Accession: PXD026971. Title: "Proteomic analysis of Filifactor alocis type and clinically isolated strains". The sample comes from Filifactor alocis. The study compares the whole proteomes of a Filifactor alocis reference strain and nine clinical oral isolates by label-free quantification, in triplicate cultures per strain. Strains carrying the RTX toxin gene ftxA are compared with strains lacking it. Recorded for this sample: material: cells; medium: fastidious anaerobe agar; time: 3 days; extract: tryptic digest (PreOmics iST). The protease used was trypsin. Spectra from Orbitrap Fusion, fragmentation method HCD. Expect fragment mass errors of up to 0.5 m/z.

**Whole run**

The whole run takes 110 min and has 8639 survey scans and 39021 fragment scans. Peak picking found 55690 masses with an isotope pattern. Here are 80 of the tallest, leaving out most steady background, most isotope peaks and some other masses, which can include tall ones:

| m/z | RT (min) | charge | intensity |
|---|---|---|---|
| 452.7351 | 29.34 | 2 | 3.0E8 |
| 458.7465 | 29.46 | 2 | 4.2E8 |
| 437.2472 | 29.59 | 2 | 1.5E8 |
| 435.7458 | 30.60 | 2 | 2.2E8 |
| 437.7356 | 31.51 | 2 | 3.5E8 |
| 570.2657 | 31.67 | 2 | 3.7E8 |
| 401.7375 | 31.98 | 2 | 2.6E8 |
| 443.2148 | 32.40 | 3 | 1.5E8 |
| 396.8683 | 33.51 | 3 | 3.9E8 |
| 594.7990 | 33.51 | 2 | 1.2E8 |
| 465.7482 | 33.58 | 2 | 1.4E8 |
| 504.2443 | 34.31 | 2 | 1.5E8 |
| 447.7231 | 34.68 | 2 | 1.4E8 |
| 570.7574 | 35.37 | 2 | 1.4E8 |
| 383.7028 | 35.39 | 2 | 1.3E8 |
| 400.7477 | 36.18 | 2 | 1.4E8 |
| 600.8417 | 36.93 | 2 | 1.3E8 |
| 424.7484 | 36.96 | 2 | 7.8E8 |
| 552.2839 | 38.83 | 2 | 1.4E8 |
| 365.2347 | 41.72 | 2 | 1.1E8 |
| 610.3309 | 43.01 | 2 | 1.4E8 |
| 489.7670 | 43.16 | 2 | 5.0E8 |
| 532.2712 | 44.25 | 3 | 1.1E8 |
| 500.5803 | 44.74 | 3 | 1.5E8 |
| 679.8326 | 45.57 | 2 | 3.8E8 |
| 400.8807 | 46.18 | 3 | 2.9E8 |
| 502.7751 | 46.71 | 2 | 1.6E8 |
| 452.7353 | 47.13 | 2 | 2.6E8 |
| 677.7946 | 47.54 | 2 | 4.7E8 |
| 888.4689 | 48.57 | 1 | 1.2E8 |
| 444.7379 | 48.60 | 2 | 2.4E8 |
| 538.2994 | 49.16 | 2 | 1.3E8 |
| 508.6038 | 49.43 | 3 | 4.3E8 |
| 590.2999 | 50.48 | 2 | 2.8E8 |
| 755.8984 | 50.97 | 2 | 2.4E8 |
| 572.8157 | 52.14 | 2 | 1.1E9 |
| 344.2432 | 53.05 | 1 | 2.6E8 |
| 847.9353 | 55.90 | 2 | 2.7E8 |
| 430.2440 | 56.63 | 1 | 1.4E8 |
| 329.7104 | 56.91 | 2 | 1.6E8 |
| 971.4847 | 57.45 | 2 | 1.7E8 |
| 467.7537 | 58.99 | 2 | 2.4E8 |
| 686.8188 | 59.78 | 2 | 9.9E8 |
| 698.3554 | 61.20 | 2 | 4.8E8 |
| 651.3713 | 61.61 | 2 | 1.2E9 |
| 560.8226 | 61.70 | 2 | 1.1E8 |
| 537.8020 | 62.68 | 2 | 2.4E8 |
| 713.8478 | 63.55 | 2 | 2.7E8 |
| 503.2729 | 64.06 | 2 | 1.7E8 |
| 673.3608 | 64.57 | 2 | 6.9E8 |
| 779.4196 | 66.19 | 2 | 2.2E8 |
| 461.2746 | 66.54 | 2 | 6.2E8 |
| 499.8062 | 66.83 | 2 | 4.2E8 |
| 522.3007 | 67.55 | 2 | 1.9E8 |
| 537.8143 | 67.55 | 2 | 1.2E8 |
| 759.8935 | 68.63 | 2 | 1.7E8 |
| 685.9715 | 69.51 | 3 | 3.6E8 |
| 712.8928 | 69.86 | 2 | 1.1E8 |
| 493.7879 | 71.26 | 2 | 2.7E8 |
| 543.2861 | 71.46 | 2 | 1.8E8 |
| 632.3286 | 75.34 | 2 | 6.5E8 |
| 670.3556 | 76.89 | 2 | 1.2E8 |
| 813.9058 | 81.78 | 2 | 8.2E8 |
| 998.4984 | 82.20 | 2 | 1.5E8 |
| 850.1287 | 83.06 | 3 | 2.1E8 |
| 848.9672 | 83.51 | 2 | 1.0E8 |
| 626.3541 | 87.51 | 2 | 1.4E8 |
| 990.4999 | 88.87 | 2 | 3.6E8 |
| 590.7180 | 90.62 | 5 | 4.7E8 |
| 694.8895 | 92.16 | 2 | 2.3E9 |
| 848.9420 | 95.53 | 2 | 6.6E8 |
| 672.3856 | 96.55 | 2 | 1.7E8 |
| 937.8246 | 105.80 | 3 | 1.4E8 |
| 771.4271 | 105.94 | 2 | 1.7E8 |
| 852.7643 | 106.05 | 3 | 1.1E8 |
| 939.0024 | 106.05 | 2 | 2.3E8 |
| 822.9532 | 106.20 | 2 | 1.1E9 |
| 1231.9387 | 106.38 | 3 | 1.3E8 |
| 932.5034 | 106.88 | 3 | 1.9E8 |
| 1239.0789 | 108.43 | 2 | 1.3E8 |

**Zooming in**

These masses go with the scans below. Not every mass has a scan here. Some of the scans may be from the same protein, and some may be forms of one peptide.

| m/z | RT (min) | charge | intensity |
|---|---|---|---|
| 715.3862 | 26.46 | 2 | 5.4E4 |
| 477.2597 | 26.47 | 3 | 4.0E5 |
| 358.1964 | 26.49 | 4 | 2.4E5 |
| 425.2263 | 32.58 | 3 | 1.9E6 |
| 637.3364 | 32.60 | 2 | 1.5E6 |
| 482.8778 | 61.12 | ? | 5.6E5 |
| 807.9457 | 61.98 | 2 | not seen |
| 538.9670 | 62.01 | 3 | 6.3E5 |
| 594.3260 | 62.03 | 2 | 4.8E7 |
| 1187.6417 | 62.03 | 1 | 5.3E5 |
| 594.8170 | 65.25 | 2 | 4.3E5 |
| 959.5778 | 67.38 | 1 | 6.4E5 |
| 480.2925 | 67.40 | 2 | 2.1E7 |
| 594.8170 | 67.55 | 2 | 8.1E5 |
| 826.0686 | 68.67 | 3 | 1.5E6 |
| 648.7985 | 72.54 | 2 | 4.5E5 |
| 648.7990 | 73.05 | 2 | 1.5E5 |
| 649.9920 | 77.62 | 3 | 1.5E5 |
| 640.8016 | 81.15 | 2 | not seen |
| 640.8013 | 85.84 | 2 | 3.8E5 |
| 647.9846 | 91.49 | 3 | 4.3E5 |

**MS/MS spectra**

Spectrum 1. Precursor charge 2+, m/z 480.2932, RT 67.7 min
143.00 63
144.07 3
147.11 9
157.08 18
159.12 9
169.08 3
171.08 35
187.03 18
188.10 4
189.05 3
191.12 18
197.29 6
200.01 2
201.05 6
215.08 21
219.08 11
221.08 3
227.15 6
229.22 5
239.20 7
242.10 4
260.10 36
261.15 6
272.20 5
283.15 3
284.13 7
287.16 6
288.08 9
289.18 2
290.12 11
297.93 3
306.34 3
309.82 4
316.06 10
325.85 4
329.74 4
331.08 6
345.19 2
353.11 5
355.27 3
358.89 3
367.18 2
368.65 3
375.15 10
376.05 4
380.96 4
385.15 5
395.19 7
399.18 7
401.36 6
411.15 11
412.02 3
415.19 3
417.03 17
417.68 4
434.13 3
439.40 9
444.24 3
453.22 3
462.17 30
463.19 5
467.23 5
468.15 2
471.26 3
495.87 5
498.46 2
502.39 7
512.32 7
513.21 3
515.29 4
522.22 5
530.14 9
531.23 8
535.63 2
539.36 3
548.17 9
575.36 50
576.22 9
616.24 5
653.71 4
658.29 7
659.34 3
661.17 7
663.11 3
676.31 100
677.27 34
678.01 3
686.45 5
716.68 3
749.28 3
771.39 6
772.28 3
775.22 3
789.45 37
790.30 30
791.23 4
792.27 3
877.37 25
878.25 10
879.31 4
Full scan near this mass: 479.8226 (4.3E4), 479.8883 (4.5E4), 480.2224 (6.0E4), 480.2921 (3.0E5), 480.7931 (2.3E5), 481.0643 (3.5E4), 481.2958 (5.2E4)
Suggested sequence: GLITISDLK, 99%
Protein: Copper amine oxidase domain protein (HMPREF0389_01546, D6GTV7)
Assigned peaks: 143.00 (a2), 147.11 (y1), 171.08 (b2), 242.10 (y2-H2O), 260.10 (y2), 284.13 (b3), 288.08 (y5++), 367.18 (b4-H2O), 375.15 (y3), 385.15 (b4), 444.24 (y4-H2O), 462.17 (y4), 463.19 (y4 isotope), 575.36 (y5), 576.22 (y5 isotope), 658.29 (y6-H2O), 676.31 (y6), 677.27 (y6 isotope), 771.39 (y7-H2O), 772.28 (y7-H2O isotope), 789.45 (y7)

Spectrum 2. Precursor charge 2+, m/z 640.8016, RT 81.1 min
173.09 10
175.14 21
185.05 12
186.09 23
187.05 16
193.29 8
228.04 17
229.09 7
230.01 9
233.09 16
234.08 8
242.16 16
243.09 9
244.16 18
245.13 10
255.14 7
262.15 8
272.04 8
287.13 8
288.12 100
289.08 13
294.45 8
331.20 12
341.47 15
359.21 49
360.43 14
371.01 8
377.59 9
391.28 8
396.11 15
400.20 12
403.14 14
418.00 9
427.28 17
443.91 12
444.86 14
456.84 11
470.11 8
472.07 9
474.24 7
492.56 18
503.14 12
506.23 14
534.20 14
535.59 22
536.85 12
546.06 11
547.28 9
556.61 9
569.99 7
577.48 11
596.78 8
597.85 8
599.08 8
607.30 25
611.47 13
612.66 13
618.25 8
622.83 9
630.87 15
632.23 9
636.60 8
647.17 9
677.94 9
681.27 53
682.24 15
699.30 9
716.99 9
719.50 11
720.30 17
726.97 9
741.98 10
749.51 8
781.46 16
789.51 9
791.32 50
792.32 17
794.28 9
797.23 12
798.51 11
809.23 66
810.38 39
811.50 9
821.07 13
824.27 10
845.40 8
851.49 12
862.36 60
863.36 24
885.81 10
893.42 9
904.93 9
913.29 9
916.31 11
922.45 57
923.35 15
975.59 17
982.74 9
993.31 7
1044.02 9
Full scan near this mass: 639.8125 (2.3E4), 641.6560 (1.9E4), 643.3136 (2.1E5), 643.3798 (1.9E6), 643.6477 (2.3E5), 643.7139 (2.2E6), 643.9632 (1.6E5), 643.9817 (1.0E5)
Suggested sequence: GDDAIQFMLDR, 99%
Protein: Copper amine oxidase domain protein (HMPREF0389_01546, D6GTV7)
Assigned peaks: 173.09 (b2), 175.14 (y1), 288.12 (b3), 331.20 (a4), 359.21 (b4), 403.14 (y3), 472.07 (b5), 534.20 (y4), 681.27 (y5), 682.24 (y5 isotope), 809.23 (y6), 810.38 (y6 isotope), 922.45 (y7), 923.35 (y7 isotope)

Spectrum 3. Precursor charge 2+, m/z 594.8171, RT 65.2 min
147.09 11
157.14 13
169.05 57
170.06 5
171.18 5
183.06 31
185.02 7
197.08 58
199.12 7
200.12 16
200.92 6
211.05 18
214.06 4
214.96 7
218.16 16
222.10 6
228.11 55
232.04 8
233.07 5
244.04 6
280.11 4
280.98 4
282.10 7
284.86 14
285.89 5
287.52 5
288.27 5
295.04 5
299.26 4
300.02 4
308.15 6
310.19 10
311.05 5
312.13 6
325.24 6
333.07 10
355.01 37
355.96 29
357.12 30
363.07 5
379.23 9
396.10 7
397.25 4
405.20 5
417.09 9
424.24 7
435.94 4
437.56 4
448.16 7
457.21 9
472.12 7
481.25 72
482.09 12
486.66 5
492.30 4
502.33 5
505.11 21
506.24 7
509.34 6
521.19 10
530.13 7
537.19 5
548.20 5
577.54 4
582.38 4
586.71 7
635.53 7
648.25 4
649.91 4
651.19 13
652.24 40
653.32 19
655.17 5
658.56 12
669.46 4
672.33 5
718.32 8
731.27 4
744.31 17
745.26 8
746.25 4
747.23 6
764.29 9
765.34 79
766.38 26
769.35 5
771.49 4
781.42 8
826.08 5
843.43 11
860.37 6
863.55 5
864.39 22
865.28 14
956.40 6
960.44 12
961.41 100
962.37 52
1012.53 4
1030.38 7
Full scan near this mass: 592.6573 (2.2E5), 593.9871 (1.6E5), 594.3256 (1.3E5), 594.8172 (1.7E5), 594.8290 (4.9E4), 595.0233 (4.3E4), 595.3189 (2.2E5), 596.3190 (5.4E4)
Suggested sequence: LNPVLFGDN[Deamidated]AK, 99%
Protein: Copper amine oxidase domain protein (HMPREF0389_01546, D6GTV7)
Assigned peaks: 147.09 (y1), 200.12 (a2 or y2-H2O), 211.05 (b2-NH3), 218.16 (y2), 228.11 (b2), 308.15 (b3-NH3), 325.24 (b3), 333.07 (y3), 424.24 (b4), 448.16 (y4), 481.25 (y9++), 505.11 (y5), 506.24 (y5 isotope), 509.34 (a5), 652.24 (y6), 653.32 (y6 isotope), 765.34 (y7), 766.38 (y7 isotope), 864.39 (y8), 865.28 (y8 isotope), 961.41 (y9), 962.37 (y9 isotope)

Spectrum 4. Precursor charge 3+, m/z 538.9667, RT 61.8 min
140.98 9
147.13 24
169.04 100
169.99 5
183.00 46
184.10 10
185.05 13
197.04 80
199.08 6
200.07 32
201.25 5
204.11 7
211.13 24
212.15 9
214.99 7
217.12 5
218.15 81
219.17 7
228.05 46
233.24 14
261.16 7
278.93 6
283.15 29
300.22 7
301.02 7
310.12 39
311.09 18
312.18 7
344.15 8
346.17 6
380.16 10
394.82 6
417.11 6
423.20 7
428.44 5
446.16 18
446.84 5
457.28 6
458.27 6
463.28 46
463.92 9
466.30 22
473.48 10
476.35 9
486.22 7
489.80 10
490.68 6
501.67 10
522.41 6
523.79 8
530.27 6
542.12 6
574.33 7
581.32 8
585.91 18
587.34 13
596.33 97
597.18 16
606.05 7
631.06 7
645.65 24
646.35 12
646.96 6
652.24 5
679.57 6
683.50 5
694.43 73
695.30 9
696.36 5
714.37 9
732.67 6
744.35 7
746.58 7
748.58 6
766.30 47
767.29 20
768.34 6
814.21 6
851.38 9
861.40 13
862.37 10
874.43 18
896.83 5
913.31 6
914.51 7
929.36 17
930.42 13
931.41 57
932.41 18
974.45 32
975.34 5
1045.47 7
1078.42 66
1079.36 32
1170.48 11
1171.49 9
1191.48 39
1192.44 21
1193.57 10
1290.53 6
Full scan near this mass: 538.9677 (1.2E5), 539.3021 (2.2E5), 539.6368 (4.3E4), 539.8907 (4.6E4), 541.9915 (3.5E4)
Compared with scan 3, this peptide measures about 426.26 Da heavier. The peaks in common include scan 3's b2, y1 and y2. Moved by the same mass: scan 3's y4 to 874.43 (y8 here), y5 to 931.41 (y9 here), y6 to 1078.42 (y10 here), y7 to 1191.48 (y11 here), y8 to 1290.53 (y12 here).
Suggested sequence: LNPVLFGDNAKLDAK, 99%
Protein: Copper amine oxidase domain protein (HMPREF0389_01546, D6GTV7)
Assigned peaks: 147.13 (y1), 200.07 (a2 or y2-H2O), 211.13 (b2-NH3), 218.15 (y2), 228.05 (b2), 380.16 (y7++), 446.16 (y4), 463.28 (y13+++), 466.30 (y9++), 574.33 (y5), 587.34 (y11-H2O++), 596.33 (y11++), 646.35 (y12++), 694.43 (y13++), 874.43 (y8), 931.41 (y9), 932.41 (y9 isotope), 1078.42 (y10), 1079.36 (y10 isotope), 1191.48 (y11), 1192.44 (y11 isotope), 1290.53 (y12)

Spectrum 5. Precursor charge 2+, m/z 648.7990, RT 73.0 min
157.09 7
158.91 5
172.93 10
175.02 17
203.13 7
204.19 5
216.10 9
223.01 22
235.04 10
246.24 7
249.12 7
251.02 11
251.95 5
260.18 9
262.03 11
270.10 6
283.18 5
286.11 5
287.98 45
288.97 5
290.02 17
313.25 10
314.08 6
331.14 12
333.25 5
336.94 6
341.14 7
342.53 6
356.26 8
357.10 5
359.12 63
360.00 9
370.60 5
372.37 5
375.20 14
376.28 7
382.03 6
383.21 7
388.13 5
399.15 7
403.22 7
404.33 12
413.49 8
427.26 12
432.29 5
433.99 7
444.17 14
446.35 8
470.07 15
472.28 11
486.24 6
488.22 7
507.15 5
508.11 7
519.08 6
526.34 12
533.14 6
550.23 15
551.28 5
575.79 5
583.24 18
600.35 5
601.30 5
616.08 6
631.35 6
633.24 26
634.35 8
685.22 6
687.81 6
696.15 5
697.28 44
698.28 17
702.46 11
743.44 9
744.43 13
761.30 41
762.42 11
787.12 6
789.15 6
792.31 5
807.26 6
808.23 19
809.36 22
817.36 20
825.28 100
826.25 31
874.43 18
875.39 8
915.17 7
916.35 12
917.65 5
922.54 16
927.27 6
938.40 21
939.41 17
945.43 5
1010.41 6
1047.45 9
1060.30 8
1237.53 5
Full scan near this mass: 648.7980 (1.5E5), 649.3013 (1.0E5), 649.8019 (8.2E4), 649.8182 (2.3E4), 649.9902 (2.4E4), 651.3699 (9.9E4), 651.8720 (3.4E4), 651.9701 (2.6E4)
Compared with scan 2, this peptide measures about 15.99 Da heavier. Recurring here: that scan's b2, b3, b4, y1 and y3. Moved by the same mass: that scan's y4 to 550.23, y5 to 697.28, y6 to 825.28, y7 to 938.40.
Suggested sequence: GDDAIQFM[Oxidation]LDR, 99%
Protein: Copper amine oxidase domain protein (HMPREF0389_01546, D6GTV7)
Assigned peaks: 157.09 (y1-H2O), 172.93 (b2), 175.02 (y1), 270.10 (b3-H2O), 287.98 (b3), 290.02 (y2), 331.14 (a4), 359.12 (b4), 360.00 (b4 isotope), 403.22 (y3), 444.17 (a5), 533.14 (y4-NH3), 550.23 (y4), 551.28 (y4 isotope), 583.24 (b6-NH3), 697.28 (y5), 698.28 (y5 isotope), 807.26 (y6-H2O), 825.28 (y6), 826.25 (y6 isotope), 938.40 (y7)

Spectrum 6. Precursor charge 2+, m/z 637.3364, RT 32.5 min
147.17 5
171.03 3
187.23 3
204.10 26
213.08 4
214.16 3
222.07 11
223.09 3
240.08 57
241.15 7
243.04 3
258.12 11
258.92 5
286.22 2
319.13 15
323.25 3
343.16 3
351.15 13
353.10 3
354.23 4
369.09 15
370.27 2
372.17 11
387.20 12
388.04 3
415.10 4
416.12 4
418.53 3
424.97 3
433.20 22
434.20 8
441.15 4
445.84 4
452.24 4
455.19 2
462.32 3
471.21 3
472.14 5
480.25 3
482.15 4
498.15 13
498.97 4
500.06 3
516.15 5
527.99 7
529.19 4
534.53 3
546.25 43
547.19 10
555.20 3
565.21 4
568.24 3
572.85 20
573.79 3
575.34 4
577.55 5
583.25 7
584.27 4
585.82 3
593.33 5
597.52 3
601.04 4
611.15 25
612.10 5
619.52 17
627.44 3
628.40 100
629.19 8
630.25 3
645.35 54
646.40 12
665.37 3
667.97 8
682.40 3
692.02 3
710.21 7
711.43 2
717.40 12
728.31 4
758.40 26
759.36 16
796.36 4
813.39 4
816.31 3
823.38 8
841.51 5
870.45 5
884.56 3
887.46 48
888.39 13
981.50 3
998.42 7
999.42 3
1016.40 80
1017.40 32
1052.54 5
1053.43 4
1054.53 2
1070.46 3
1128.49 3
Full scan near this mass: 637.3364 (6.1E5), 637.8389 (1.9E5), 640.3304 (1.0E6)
Suggested sequence: EKEEIVLNDGK, 99%
Protein: Copper amine oxidase domain protein (HMPREF0389_01546, D6GTV7)
Assigned peaks: 147.17 (y1), 204.10 (y2), 240.08 (b2-H2O), 258.12 (b2), 319.13 (y3), 369.09 (b3-H2O), 387.20 (b3), 388.04 (b3 isotope), 416.12 (y4-NH3), 433.20 (y4), 434.20 (y4 isotope), 498.15 (b4-H2O), 498.97 (b4-H2O isotope), 516.15 (b4), 546.25 (y5), 547.19 (y5 isotope), 572.85 (y10++), 628.40 (p-H2O++), 645.35 (y6), 646.40 (y6 isotope), 728.31 (b6), 758.40 (y7), 759.36 (y7 isotope), 823.38 (b7-H2O), 841.51 (b7), 870.45 (y8-NH3), 887.46 (y8), 888.39 (y8 isotope), 1016.40 (y9), 1017.40 (y9 isotope), 1052.54 (b9-H2O), 1070.46 (b9)

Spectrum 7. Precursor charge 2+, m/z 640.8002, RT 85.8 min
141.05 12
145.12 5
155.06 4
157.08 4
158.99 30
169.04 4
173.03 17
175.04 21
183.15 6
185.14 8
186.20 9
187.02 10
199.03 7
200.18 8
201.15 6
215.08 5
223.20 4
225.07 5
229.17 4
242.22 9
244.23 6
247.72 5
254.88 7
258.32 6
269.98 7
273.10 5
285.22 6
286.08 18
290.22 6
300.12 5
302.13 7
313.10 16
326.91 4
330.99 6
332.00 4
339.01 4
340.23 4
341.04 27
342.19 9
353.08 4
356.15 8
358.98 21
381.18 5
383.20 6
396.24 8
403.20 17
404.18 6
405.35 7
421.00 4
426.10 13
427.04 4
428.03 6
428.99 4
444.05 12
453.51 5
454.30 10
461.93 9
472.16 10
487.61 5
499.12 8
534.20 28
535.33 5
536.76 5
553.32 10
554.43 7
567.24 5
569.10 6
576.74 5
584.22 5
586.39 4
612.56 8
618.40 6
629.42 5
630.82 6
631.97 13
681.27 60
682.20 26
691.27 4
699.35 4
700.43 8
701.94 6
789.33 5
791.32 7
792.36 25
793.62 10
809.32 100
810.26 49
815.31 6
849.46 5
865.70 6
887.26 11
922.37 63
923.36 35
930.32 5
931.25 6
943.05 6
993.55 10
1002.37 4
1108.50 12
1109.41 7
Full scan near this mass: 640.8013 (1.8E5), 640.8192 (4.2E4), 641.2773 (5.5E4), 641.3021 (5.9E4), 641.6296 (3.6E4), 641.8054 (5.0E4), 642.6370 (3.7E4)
The same precursor as scan 2, but 5 min later. The peaks in common include that scan's b4, b5, y1, y3, y4, y5, y6 and y7.
Suggested sequence: GDDAIQFMLDR, 99%
Protein: Copper amine oxidase domain protein (HMPREF0389_01546, D6GTV7)
Assigned peaks: 155.06 (b2-H2O), 157.08 (y1-H2O), 173.03 (b2), 175.04 (y1), 269.98 (b3-H2O), 273.10 (y2-NH3), 290.22 (y2), 330.99 (a4), 341.04 (b4-H2O), 358.98 (b4), 396.24 (y6-H2O++), 403.20 (y3), 404.18 (y3 isotope), 461.93 (y7++), 472.16 (b5), 534.20 (y4), 535.33 (y4 isotope), 631.97 (p-H2O++), 681.27 (y5), 682.20 (y5 isotope), 791.32 (y6-H2O), 792.36 (y6-NH3), 809.32 (y6), 810.26 (y6 isotope), 922.37 (y7), 923.36 (y7 isotope), 993.55 (y8), 1108.50 (y9), 1109.41 (y9 isotope)

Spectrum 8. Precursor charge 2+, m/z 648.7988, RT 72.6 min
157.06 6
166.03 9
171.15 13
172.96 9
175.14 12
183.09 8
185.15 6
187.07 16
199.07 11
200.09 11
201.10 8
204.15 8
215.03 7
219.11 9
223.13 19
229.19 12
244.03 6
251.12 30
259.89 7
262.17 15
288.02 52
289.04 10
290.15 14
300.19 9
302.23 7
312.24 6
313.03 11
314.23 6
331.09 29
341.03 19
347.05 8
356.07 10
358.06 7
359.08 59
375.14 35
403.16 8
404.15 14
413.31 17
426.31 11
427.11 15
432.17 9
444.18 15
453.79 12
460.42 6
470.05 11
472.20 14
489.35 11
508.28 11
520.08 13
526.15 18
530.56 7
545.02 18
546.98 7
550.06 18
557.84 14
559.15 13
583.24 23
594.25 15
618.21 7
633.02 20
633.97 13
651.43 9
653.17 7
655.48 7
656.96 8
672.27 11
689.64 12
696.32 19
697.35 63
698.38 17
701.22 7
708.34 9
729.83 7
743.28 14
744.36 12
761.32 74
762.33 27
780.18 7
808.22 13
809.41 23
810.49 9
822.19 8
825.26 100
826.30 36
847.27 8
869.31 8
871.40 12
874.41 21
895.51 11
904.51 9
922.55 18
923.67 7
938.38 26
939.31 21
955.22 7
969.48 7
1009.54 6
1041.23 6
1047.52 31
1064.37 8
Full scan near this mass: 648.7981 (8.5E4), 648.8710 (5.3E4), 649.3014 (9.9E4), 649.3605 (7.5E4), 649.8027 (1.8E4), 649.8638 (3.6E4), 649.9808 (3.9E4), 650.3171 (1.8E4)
Same precursor as scan 5 and at about the same time. Shared peaks include that scan's b4, y1, y2, y3, y4, y5, y6 and y7.
Suggested sequence: GDDAIQFM[Oxidation]LDR, 99%
Protein: Copper amine oxidase domain protein (HMPREF0389_01546, D6GTV7)
Assigned peaks: 157.06 (y1-H2O), 172.96 (b2), 175.14 (y1), 288.02 (b3), 290.15 (y2), 331.09 (a4), 341.03 (b4-H2O), 359.08 (b4), 403.16 (y3), 413.31 (y6++), 472.20 (b5), 550.06 (y4), 697.35 (y5), 698.38 (y5 isotope), 825.26 (y6), 826.30 (y6 isotope), 938.38 (y7), 1009.54 (y8)

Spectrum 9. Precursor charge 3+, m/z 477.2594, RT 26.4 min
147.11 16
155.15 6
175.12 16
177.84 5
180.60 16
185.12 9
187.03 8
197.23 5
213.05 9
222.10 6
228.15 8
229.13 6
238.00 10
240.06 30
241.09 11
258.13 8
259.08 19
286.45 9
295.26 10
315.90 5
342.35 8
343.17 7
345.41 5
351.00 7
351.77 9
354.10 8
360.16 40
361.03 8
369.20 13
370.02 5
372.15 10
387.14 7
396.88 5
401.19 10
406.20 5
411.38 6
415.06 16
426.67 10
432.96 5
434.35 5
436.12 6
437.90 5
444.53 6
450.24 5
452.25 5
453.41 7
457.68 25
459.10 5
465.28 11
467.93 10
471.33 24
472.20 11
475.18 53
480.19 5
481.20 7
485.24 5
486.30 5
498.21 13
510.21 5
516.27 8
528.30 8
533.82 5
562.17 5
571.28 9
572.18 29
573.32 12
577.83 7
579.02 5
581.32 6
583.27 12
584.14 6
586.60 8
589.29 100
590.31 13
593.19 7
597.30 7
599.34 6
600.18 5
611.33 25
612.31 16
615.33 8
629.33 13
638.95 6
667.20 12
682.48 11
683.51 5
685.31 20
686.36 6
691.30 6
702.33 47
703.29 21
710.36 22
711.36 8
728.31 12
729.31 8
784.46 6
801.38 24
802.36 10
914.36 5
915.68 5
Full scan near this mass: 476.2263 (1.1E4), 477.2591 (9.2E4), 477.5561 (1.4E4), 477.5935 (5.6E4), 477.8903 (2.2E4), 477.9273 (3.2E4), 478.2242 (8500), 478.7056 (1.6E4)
Against scan 6, this peptide measures about 156.10 Da heavier. Shared peaks include that scan's b2, b3, b4 and b6. Moved by the same mass: that scan's y2 to 360.16 (y3 here), y3 to 475.18 (y4 here), y4 to 589.29 (y5 here), y5 to 702.33 (y6 here), y6 to 801.38 (y7 here).
Suggested sequence: EKEEIVLNDGKR, 99%
Protein: Copper amine oxidase domain protein (HMPREF0389_01546, D6GTV7)
Assigned peaks: 175.12 (y1), 180.60 (y3++), 240.06 (b2-H2O), 258.13 (b2), 295.26 (y5++), 351.77 (y6++), 360.16 (y3), 361.03 (y3 isotope), 387.14 (b3), 401.19 (y7++), 457.68 (y8++), 471.33 (p-H2O+++), 475.18 (y4), 498.21 (b4-H2O), 516.27 (b4), 571.28 (y5-H2O), 572.18 (y5-NH3), 573.32 (y5-NH3 isotope), 589.29 (y5), 590.31 (y5 isotope), 629.33 (b5), 685.31 (y6-NH3), 686.36 (y6-NH3 isotope), 702.33 (y6), 703.29 (y6 isotope), 710.36 (b6-H2O), 711.36 (b6-H2O isotope), 728.31 (b6), 801.38 (y7), 802.36 (y7 isotope)

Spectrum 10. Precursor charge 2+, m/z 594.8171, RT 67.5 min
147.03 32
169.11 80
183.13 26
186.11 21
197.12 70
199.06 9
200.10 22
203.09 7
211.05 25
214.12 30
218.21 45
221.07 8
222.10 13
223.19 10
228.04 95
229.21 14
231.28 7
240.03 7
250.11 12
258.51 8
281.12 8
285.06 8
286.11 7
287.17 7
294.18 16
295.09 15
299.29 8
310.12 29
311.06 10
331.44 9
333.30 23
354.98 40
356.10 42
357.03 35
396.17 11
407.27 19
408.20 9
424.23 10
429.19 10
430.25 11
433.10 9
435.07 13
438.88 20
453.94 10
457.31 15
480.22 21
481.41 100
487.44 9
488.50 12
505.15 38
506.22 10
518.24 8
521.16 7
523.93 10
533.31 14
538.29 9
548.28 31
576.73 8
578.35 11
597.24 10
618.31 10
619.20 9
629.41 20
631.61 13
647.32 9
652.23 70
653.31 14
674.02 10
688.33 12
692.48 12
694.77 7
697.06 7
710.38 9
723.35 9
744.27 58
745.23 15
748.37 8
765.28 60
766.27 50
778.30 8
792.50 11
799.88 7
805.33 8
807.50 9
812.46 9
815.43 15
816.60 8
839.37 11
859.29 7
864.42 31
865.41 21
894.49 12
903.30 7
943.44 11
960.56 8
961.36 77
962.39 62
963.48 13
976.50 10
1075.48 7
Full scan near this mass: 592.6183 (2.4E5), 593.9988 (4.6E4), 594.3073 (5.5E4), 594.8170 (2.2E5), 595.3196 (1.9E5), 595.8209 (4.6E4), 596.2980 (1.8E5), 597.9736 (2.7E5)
The same precursor as scan 3, but 2 min later. Recurring here: scan 3's y1, y2, y5, y6, y7, y8, y9 and y9++.
Suggested sequence: LNPVLFGDN[Deamidated]AK, 99%
Protein: Copper amine oxidase domain protein (HMPREF0389_01546, D6GTV7)
Assigned peaks: 147.03 (y1), 200.10 (a2 or y2-H2O), 211.05 (b2-NH3), 218.21 (y2), 228.04 (b2), 396.17 (a4), 424.23 (b4), 481.41 (y9++), 505.15 (y5), 506.22 (y5 isotope), 538.29 (y10++), 652.23 (y6), 653.31 (y6 isotope), 723.35 (b7-H2O), 765.28 (y7), 839.37 (b8-NH3), 864.42 (y8), 865.41 (y8 isotope), 943.44 (y9-H2O or a9), 961.36 (y9), 1075.48 (y10)

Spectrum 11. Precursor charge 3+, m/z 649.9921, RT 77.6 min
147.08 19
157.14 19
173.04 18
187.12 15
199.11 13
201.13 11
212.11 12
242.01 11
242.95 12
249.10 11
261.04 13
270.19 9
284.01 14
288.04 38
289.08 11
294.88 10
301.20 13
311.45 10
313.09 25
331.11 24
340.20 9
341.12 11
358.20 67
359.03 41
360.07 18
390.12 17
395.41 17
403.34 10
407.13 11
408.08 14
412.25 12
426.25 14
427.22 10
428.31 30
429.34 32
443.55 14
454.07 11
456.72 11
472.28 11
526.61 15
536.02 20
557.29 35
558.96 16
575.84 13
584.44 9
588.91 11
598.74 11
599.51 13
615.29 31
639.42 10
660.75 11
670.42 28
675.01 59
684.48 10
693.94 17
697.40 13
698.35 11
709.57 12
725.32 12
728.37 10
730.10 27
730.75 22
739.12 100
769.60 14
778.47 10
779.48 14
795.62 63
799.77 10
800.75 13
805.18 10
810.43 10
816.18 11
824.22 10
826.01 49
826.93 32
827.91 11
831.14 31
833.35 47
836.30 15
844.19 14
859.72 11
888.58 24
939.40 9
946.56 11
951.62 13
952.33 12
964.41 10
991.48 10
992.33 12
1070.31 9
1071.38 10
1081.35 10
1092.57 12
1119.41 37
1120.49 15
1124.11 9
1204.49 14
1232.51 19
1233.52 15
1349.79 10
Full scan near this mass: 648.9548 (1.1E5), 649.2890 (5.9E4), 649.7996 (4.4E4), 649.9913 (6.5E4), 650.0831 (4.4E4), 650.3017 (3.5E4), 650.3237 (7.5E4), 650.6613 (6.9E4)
Compared with scan 8, the neutral mass is about 651.37 Da heavier. Shared peaks include scan 8's b2 and b3. Moved by the same mass, divided by the ion's charge: scan 8's y6++ to 739.12 (y13++ here).
Suggested sequence: GDDAIQFMLDRASVAPNK, 99%
Protein: Copper amine oxidase domain protein (HMPREF0389_01546, D6GTV7)
Assigned peaks: 147.08 (y1), 173.04 (b2), 261.04 (y2), 288.04 (b3), 331.11 (a4), 340.20 (y3-H2O), 341.12 (b4-H2O or y3-NH3), 358.20 (y3), 429.34 (y4), 536.02 (y10++), 615.29 (y6), 675.01 (y12++), 739.12 (y13++), 795.62 (y14++), 831.14 (y15++), 888.58 (y16++), 991.48 (b9)

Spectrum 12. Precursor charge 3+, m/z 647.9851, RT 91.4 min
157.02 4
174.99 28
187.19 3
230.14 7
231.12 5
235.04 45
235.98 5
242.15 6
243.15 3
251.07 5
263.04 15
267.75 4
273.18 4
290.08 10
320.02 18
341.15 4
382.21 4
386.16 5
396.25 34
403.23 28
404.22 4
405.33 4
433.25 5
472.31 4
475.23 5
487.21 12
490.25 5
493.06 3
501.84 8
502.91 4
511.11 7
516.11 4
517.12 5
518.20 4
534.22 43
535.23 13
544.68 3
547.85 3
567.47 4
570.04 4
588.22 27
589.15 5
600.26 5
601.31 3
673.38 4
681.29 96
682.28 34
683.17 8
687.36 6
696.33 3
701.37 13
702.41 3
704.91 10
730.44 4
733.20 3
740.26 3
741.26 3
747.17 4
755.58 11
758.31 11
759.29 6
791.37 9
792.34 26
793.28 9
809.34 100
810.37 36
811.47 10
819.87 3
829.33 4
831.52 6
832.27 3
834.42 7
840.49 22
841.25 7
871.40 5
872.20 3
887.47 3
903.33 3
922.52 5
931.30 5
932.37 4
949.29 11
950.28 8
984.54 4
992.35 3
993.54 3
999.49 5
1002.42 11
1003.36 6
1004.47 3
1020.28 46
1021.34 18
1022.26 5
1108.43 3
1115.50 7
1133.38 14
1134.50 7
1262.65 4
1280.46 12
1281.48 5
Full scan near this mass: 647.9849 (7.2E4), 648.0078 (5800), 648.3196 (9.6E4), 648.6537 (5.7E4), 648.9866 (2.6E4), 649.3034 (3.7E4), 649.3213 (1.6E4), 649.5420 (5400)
Compared with scan 2, this peptide measures about 661.34 Da heavier. The peaks in common include that scan's y1, y3, y5, y6 and y7. Shifted by that mass: scan 2's b2 to 834.42 (b8 here), b3 to 949.29 (b9 here), b4 to 1020.28 (b10 here), b5 to 1133.38 (b11 here).
Suggested sequence: DFGLTKGDDAIQFMLDR, 99%
Protein: Copper amine oxidase domain protein (HMPREF0389_01546, D6GTV7)
Assigned peaks: 157.02 (y1-H2O), 174.99 (y1), 235.04 (a2), 263.04 (b2), 290.08 (y2), 320.02 (b3), 386.16 (y3-NH3), 403.23 (y3), 404.22 (y3 isotope), 433.25 (b4), 475.23 (b9++), 534.22 (y4 or b5), 681.29 (y5), 682.28 (y5 isotope), 701.37 (b7-H2O), 702.41 (b7-H2O isotope), 704.91 (y12++ or b13++), 755.58 (y13++), 791.37 (y6-H2O), 792.34 (y6-NH3), 793.28 (y6-NH3 isotope), 809.34 (y6), 810.37 (y6 isotope), 834.42 (b8), 840.49 (y15++), 922.52 (y7), 931.30 (b9-H2O), 949.29 (b9), 950.28 (b9 isotope), 1002.42 (b10-H2O), 1020.28 (b10), 1021.34 (b10 isotope), 1108.43 (y9), 1115.50 (b11-H2O), 1133.38 (b11), 1134.50 (b11 isotope), 1280.46 (y11), 1281.48 (y11 isotope)

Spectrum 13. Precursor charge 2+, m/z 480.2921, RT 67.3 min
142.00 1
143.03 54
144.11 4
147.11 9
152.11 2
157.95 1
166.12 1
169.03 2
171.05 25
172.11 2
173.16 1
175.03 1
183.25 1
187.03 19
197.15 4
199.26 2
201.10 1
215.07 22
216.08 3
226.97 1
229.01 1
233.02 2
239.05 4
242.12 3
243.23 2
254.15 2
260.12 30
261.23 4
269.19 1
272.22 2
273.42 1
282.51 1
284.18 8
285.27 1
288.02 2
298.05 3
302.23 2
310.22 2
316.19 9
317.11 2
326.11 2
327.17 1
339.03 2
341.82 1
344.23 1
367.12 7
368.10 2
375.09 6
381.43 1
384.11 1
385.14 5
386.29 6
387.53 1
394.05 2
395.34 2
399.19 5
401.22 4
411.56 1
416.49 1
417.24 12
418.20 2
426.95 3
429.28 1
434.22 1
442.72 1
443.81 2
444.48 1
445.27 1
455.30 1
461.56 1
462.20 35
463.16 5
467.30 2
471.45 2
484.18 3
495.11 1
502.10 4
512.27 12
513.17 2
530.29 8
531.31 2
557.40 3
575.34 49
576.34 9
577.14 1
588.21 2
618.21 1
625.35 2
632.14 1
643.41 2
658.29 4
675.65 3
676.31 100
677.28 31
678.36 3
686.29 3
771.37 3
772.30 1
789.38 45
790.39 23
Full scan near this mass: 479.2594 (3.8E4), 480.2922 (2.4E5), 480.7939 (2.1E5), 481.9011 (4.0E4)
The same precursor as scan 1 and at about the same time. Shared peaks include scan 1's b4, y1, y2, y3, y4, y5, y6 and y7.
Suggested sequence: GLITISDLK, 99%
Protein: Copper amine oxidase domain protein (HMPREF0389_01546, D6GTV7)
Assigned peaks: 143.03 (a2), 147.11 (y1), 171.05 (b2), 242.12 (y2-H2O), 260.12 (y2), 284.18 (b3), 367.12 (b4-H2O), 368.10 (b4-H2O isotope), 375.09 (y3), 385.14 (b4), 462.20 (y4), 463.16 (y4 isotope), 575.34 (y5), 576.34 (y5 isotope), 658.29 (y6-H2O), 676.31 (y6), 677.28 (y6 isotope), 771.37 (y7-H2O), 772.30 (y7-H2O isotope), 789.38 (y7), 790.39 (y7 isotope)

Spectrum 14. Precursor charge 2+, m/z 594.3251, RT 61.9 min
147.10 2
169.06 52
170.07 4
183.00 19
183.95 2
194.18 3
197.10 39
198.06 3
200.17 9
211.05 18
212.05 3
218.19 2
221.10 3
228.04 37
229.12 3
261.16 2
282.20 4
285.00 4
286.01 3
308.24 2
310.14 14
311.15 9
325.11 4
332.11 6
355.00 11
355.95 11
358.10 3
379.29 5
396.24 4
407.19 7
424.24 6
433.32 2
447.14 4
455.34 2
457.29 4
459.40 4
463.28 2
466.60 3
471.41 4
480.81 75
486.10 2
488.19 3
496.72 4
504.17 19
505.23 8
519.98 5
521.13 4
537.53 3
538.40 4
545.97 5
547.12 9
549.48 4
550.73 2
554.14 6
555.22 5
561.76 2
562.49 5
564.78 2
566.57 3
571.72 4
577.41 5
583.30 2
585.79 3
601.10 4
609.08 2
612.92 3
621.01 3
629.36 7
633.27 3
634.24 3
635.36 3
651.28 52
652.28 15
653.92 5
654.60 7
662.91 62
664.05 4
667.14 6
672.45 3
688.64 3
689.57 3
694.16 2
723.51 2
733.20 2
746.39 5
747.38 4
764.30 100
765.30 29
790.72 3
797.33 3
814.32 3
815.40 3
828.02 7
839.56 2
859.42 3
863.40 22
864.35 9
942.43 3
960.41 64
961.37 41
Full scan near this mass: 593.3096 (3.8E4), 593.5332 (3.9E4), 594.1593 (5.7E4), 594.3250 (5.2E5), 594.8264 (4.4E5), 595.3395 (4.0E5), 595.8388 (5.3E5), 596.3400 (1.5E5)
Relative to scan 3, this peptide measures about 0.98 Da lighter. Shared peaks include that scan's b2, b3, b4, y1 and y9++.
Suggested sequence: LNPVLFGDNAK, 99%
Protein: Copper amine oxidase domain protein (HMPREF0389_01546, D6GTV7)
Assigned peaks: 147.10 (y1), 200.17 (a2 or y2-H2O), 211.05 (b2-NH3), 228.04 (b2), 325.11 (b3), 332.11 (y3), 396.24 (a4), 407.19 (b4-NH3), 424.24 (b4), 447.14 (y4), 480.81 (y9++), 504.17 (y5), 505.23 (y5 isotope), 633.27 (y6-H2O), 634.24 (y6-NH3), 651.28 (y6), 652.28 (y6 isotope), 764.30 (y7), 765.30 (y7 isotope), 863.40 (y8), 864.35 (y8 isotope), 960.41 (y9), 961.37 (y9 isotope)

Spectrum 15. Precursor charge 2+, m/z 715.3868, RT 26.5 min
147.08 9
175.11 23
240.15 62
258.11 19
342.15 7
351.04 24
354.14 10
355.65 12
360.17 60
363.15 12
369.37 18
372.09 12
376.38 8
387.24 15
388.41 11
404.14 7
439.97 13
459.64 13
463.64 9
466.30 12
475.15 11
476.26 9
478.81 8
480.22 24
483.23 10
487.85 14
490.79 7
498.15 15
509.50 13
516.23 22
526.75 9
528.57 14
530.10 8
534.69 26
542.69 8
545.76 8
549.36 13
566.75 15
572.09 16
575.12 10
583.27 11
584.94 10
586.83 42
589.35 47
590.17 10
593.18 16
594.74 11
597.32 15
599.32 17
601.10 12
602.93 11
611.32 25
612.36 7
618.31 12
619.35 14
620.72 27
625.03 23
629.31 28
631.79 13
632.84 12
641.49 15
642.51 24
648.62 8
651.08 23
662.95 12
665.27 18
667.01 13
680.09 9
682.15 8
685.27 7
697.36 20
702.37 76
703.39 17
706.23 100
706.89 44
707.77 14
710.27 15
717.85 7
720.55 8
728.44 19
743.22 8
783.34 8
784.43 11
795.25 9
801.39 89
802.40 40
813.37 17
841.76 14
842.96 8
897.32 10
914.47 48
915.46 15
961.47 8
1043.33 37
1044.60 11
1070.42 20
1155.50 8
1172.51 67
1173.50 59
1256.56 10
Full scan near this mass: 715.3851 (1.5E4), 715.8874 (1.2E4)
The same neutral mass as scan 9, at another charge and at about the same time. Recurring here: scan 9's b5, b6, y1, y3, y4, y5, y6 and y7.
Suggested sequence: EKEEIVLNDGKR, 99%
Protein: Copper amine oxidase domain protein (HMPREF0389_01546, D6GTV7)
Assigned peaks: 175.11 (y1), 240.15 (b2-H2O), 258.11 (b2), 342.15 (y3-H2O), 360.17 (y3), 387.24 (b3), 475.15 (y4), 498.15 (b4-H2O), 516.23 (b4), 586.83 (y10++), 589.35 (y5), 590.17 (y5 isotope), 611.32 (b5-H2O), 629.31 (b5), 651.08 (y11++), 685.27 (y6-NH3), 702.37 (y6), 703.39 (y6 isotope), 706.23 (p-H2O++), 710.27 (b6-H2O), 728.44 (b6), 783.34 (y7-H2O), 801.39 (y7), 802.40 (y7 isotope), 914.47 (y8), 915.46 (y8 isotope), 1043.33 (y9), 1070.42 (b9), 1155.50 (y10-NH3), 1172.51 (y10), 1173.50 (y10 isotope)

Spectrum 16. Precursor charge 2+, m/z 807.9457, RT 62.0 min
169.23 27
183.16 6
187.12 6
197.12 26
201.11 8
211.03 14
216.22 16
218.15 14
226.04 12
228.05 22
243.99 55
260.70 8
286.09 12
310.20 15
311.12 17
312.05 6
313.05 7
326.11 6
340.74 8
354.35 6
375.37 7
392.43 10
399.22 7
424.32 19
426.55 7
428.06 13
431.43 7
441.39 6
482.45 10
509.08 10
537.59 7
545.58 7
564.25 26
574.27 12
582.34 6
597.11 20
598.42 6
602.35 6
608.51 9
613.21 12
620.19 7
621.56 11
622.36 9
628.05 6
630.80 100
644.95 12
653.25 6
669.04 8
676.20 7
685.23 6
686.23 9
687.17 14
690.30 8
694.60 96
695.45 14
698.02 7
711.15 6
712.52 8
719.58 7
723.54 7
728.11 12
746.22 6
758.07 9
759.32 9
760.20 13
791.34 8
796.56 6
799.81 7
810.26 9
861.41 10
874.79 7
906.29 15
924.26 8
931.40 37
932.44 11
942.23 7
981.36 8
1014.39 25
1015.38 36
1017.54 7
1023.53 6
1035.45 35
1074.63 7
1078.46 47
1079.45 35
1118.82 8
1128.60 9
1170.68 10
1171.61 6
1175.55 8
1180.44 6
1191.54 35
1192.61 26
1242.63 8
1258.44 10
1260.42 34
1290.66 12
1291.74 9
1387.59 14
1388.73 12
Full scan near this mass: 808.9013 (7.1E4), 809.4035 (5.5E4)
The same neutral mass as scan 4, at another charge and at about the same time. The peaks in common include scan 4's b2, y2, y5, y9, y10, y11, y12 and y13++.
Suggested sequence: LNPVLFGDNAKLDAK, 99%
Protein: Copper amine oxidase domain protein (HMPREF0389_01546, D6GTV7)
Assigned peaks: 201.11 (y2-NH3), 211.03 (b2-NH3), 218.15 (y2), 228.05 (b2), 424.32 (b4), 574.27 (y5), 694.60 (y13++), 759.32 (y7), 931.40 (y9), 932.44 (y9 isotope), 1023.53 (b10-H2O), 1078.46 (y10), 1079.45 (y10 isotope), 1191.54 (y11), 1192.61 (y11 isotope), 1290.66 (y12), 1291.74 (y12 isotope), 1387.59 (y13), 1388.73 (y13 isotope)

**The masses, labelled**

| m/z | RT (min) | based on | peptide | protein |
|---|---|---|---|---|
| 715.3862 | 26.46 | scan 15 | EKEEIVLNDGKR | Copper amine oxidase domain protein (D6GTV7) |
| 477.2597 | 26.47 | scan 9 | EKEEIVLNDGKR | Copper amine oxidase domain protein (D6GTV7) |
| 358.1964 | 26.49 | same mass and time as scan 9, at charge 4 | EKEEIVLNDGKR | Copper amine oxidase domain protein (D6GTV7) |
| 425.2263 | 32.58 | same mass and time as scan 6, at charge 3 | EKEEIVLNDGK | Copper amine oxidase domain protein (D6GTV7) |
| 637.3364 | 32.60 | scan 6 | EKEEIVLNDGK | Copper amine oxidase domain protein (D6GTV7) |
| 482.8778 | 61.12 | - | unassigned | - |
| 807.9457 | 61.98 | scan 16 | LNPVLFGDNAKLDAK | Copper amine oxidase domain protein (D6GTV7) |
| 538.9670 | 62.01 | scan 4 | LNPVLFGDNAKLDAK | Copper amine oxidase domain protein (D6GTV7) |
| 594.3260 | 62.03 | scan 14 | LNPVLFGDNAK | Copper amine oxidase domain protein (D6GTV7) |
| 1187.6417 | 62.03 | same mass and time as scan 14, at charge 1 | LNPVLFGDNAK | Copper amine oxidase domain protein (D6GTV7) |
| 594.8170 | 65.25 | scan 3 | LNPVLFGDN[Deamidated]AK | Copper amine oxidase domain protein (D6GTV7) |
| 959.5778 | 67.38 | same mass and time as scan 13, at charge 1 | GLITISDLK | Copper amine oxidase domain protein (D6GTV7) |
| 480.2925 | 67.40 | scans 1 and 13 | GLITISDLK | Copper amine oxidase domain protein (D6GTV7) |
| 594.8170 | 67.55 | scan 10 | LNPVLFGDN[Deamidated]AK | Copper amine oxidase domain protein (D6GTV7) |
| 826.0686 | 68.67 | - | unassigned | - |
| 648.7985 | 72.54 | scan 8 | GDDAIQFM[Oxidation]LDR | Copper amine oxidase domain protein (D6GTV7) |
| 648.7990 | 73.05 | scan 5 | GDDAIQFM[Oxidation]LDR | Copper amine oxidase domain protein (D6GTV7) |
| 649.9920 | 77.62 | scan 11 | GDDAIQFMLDRASVAPNK | Copper amine oxidase domain protein (D6GTV7) |
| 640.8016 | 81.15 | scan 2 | GDDAIQFMLDR | Copper amine oxidase domain protein (D6GTV7) |
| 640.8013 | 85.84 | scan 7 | GDDAIQFMLDR | Copper amine oxidase domain protein (D6GTV7) |
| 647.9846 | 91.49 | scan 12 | DFGLTKGDDAIQFMLDR | Copper amine oxidase domain protein (D6GTV7) |

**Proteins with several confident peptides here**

- Scans 1, 2, 3, 4, 5, 6, 7, 8, 9, 10, 11, 12, 13, 14, 15 and 16: 8 peptides of Copper amine oxidase domain protein (HMPREF0389_01546, D6GTV7). These scans cover residues 433-447, 453-485 and 510-521 of its 667 residues.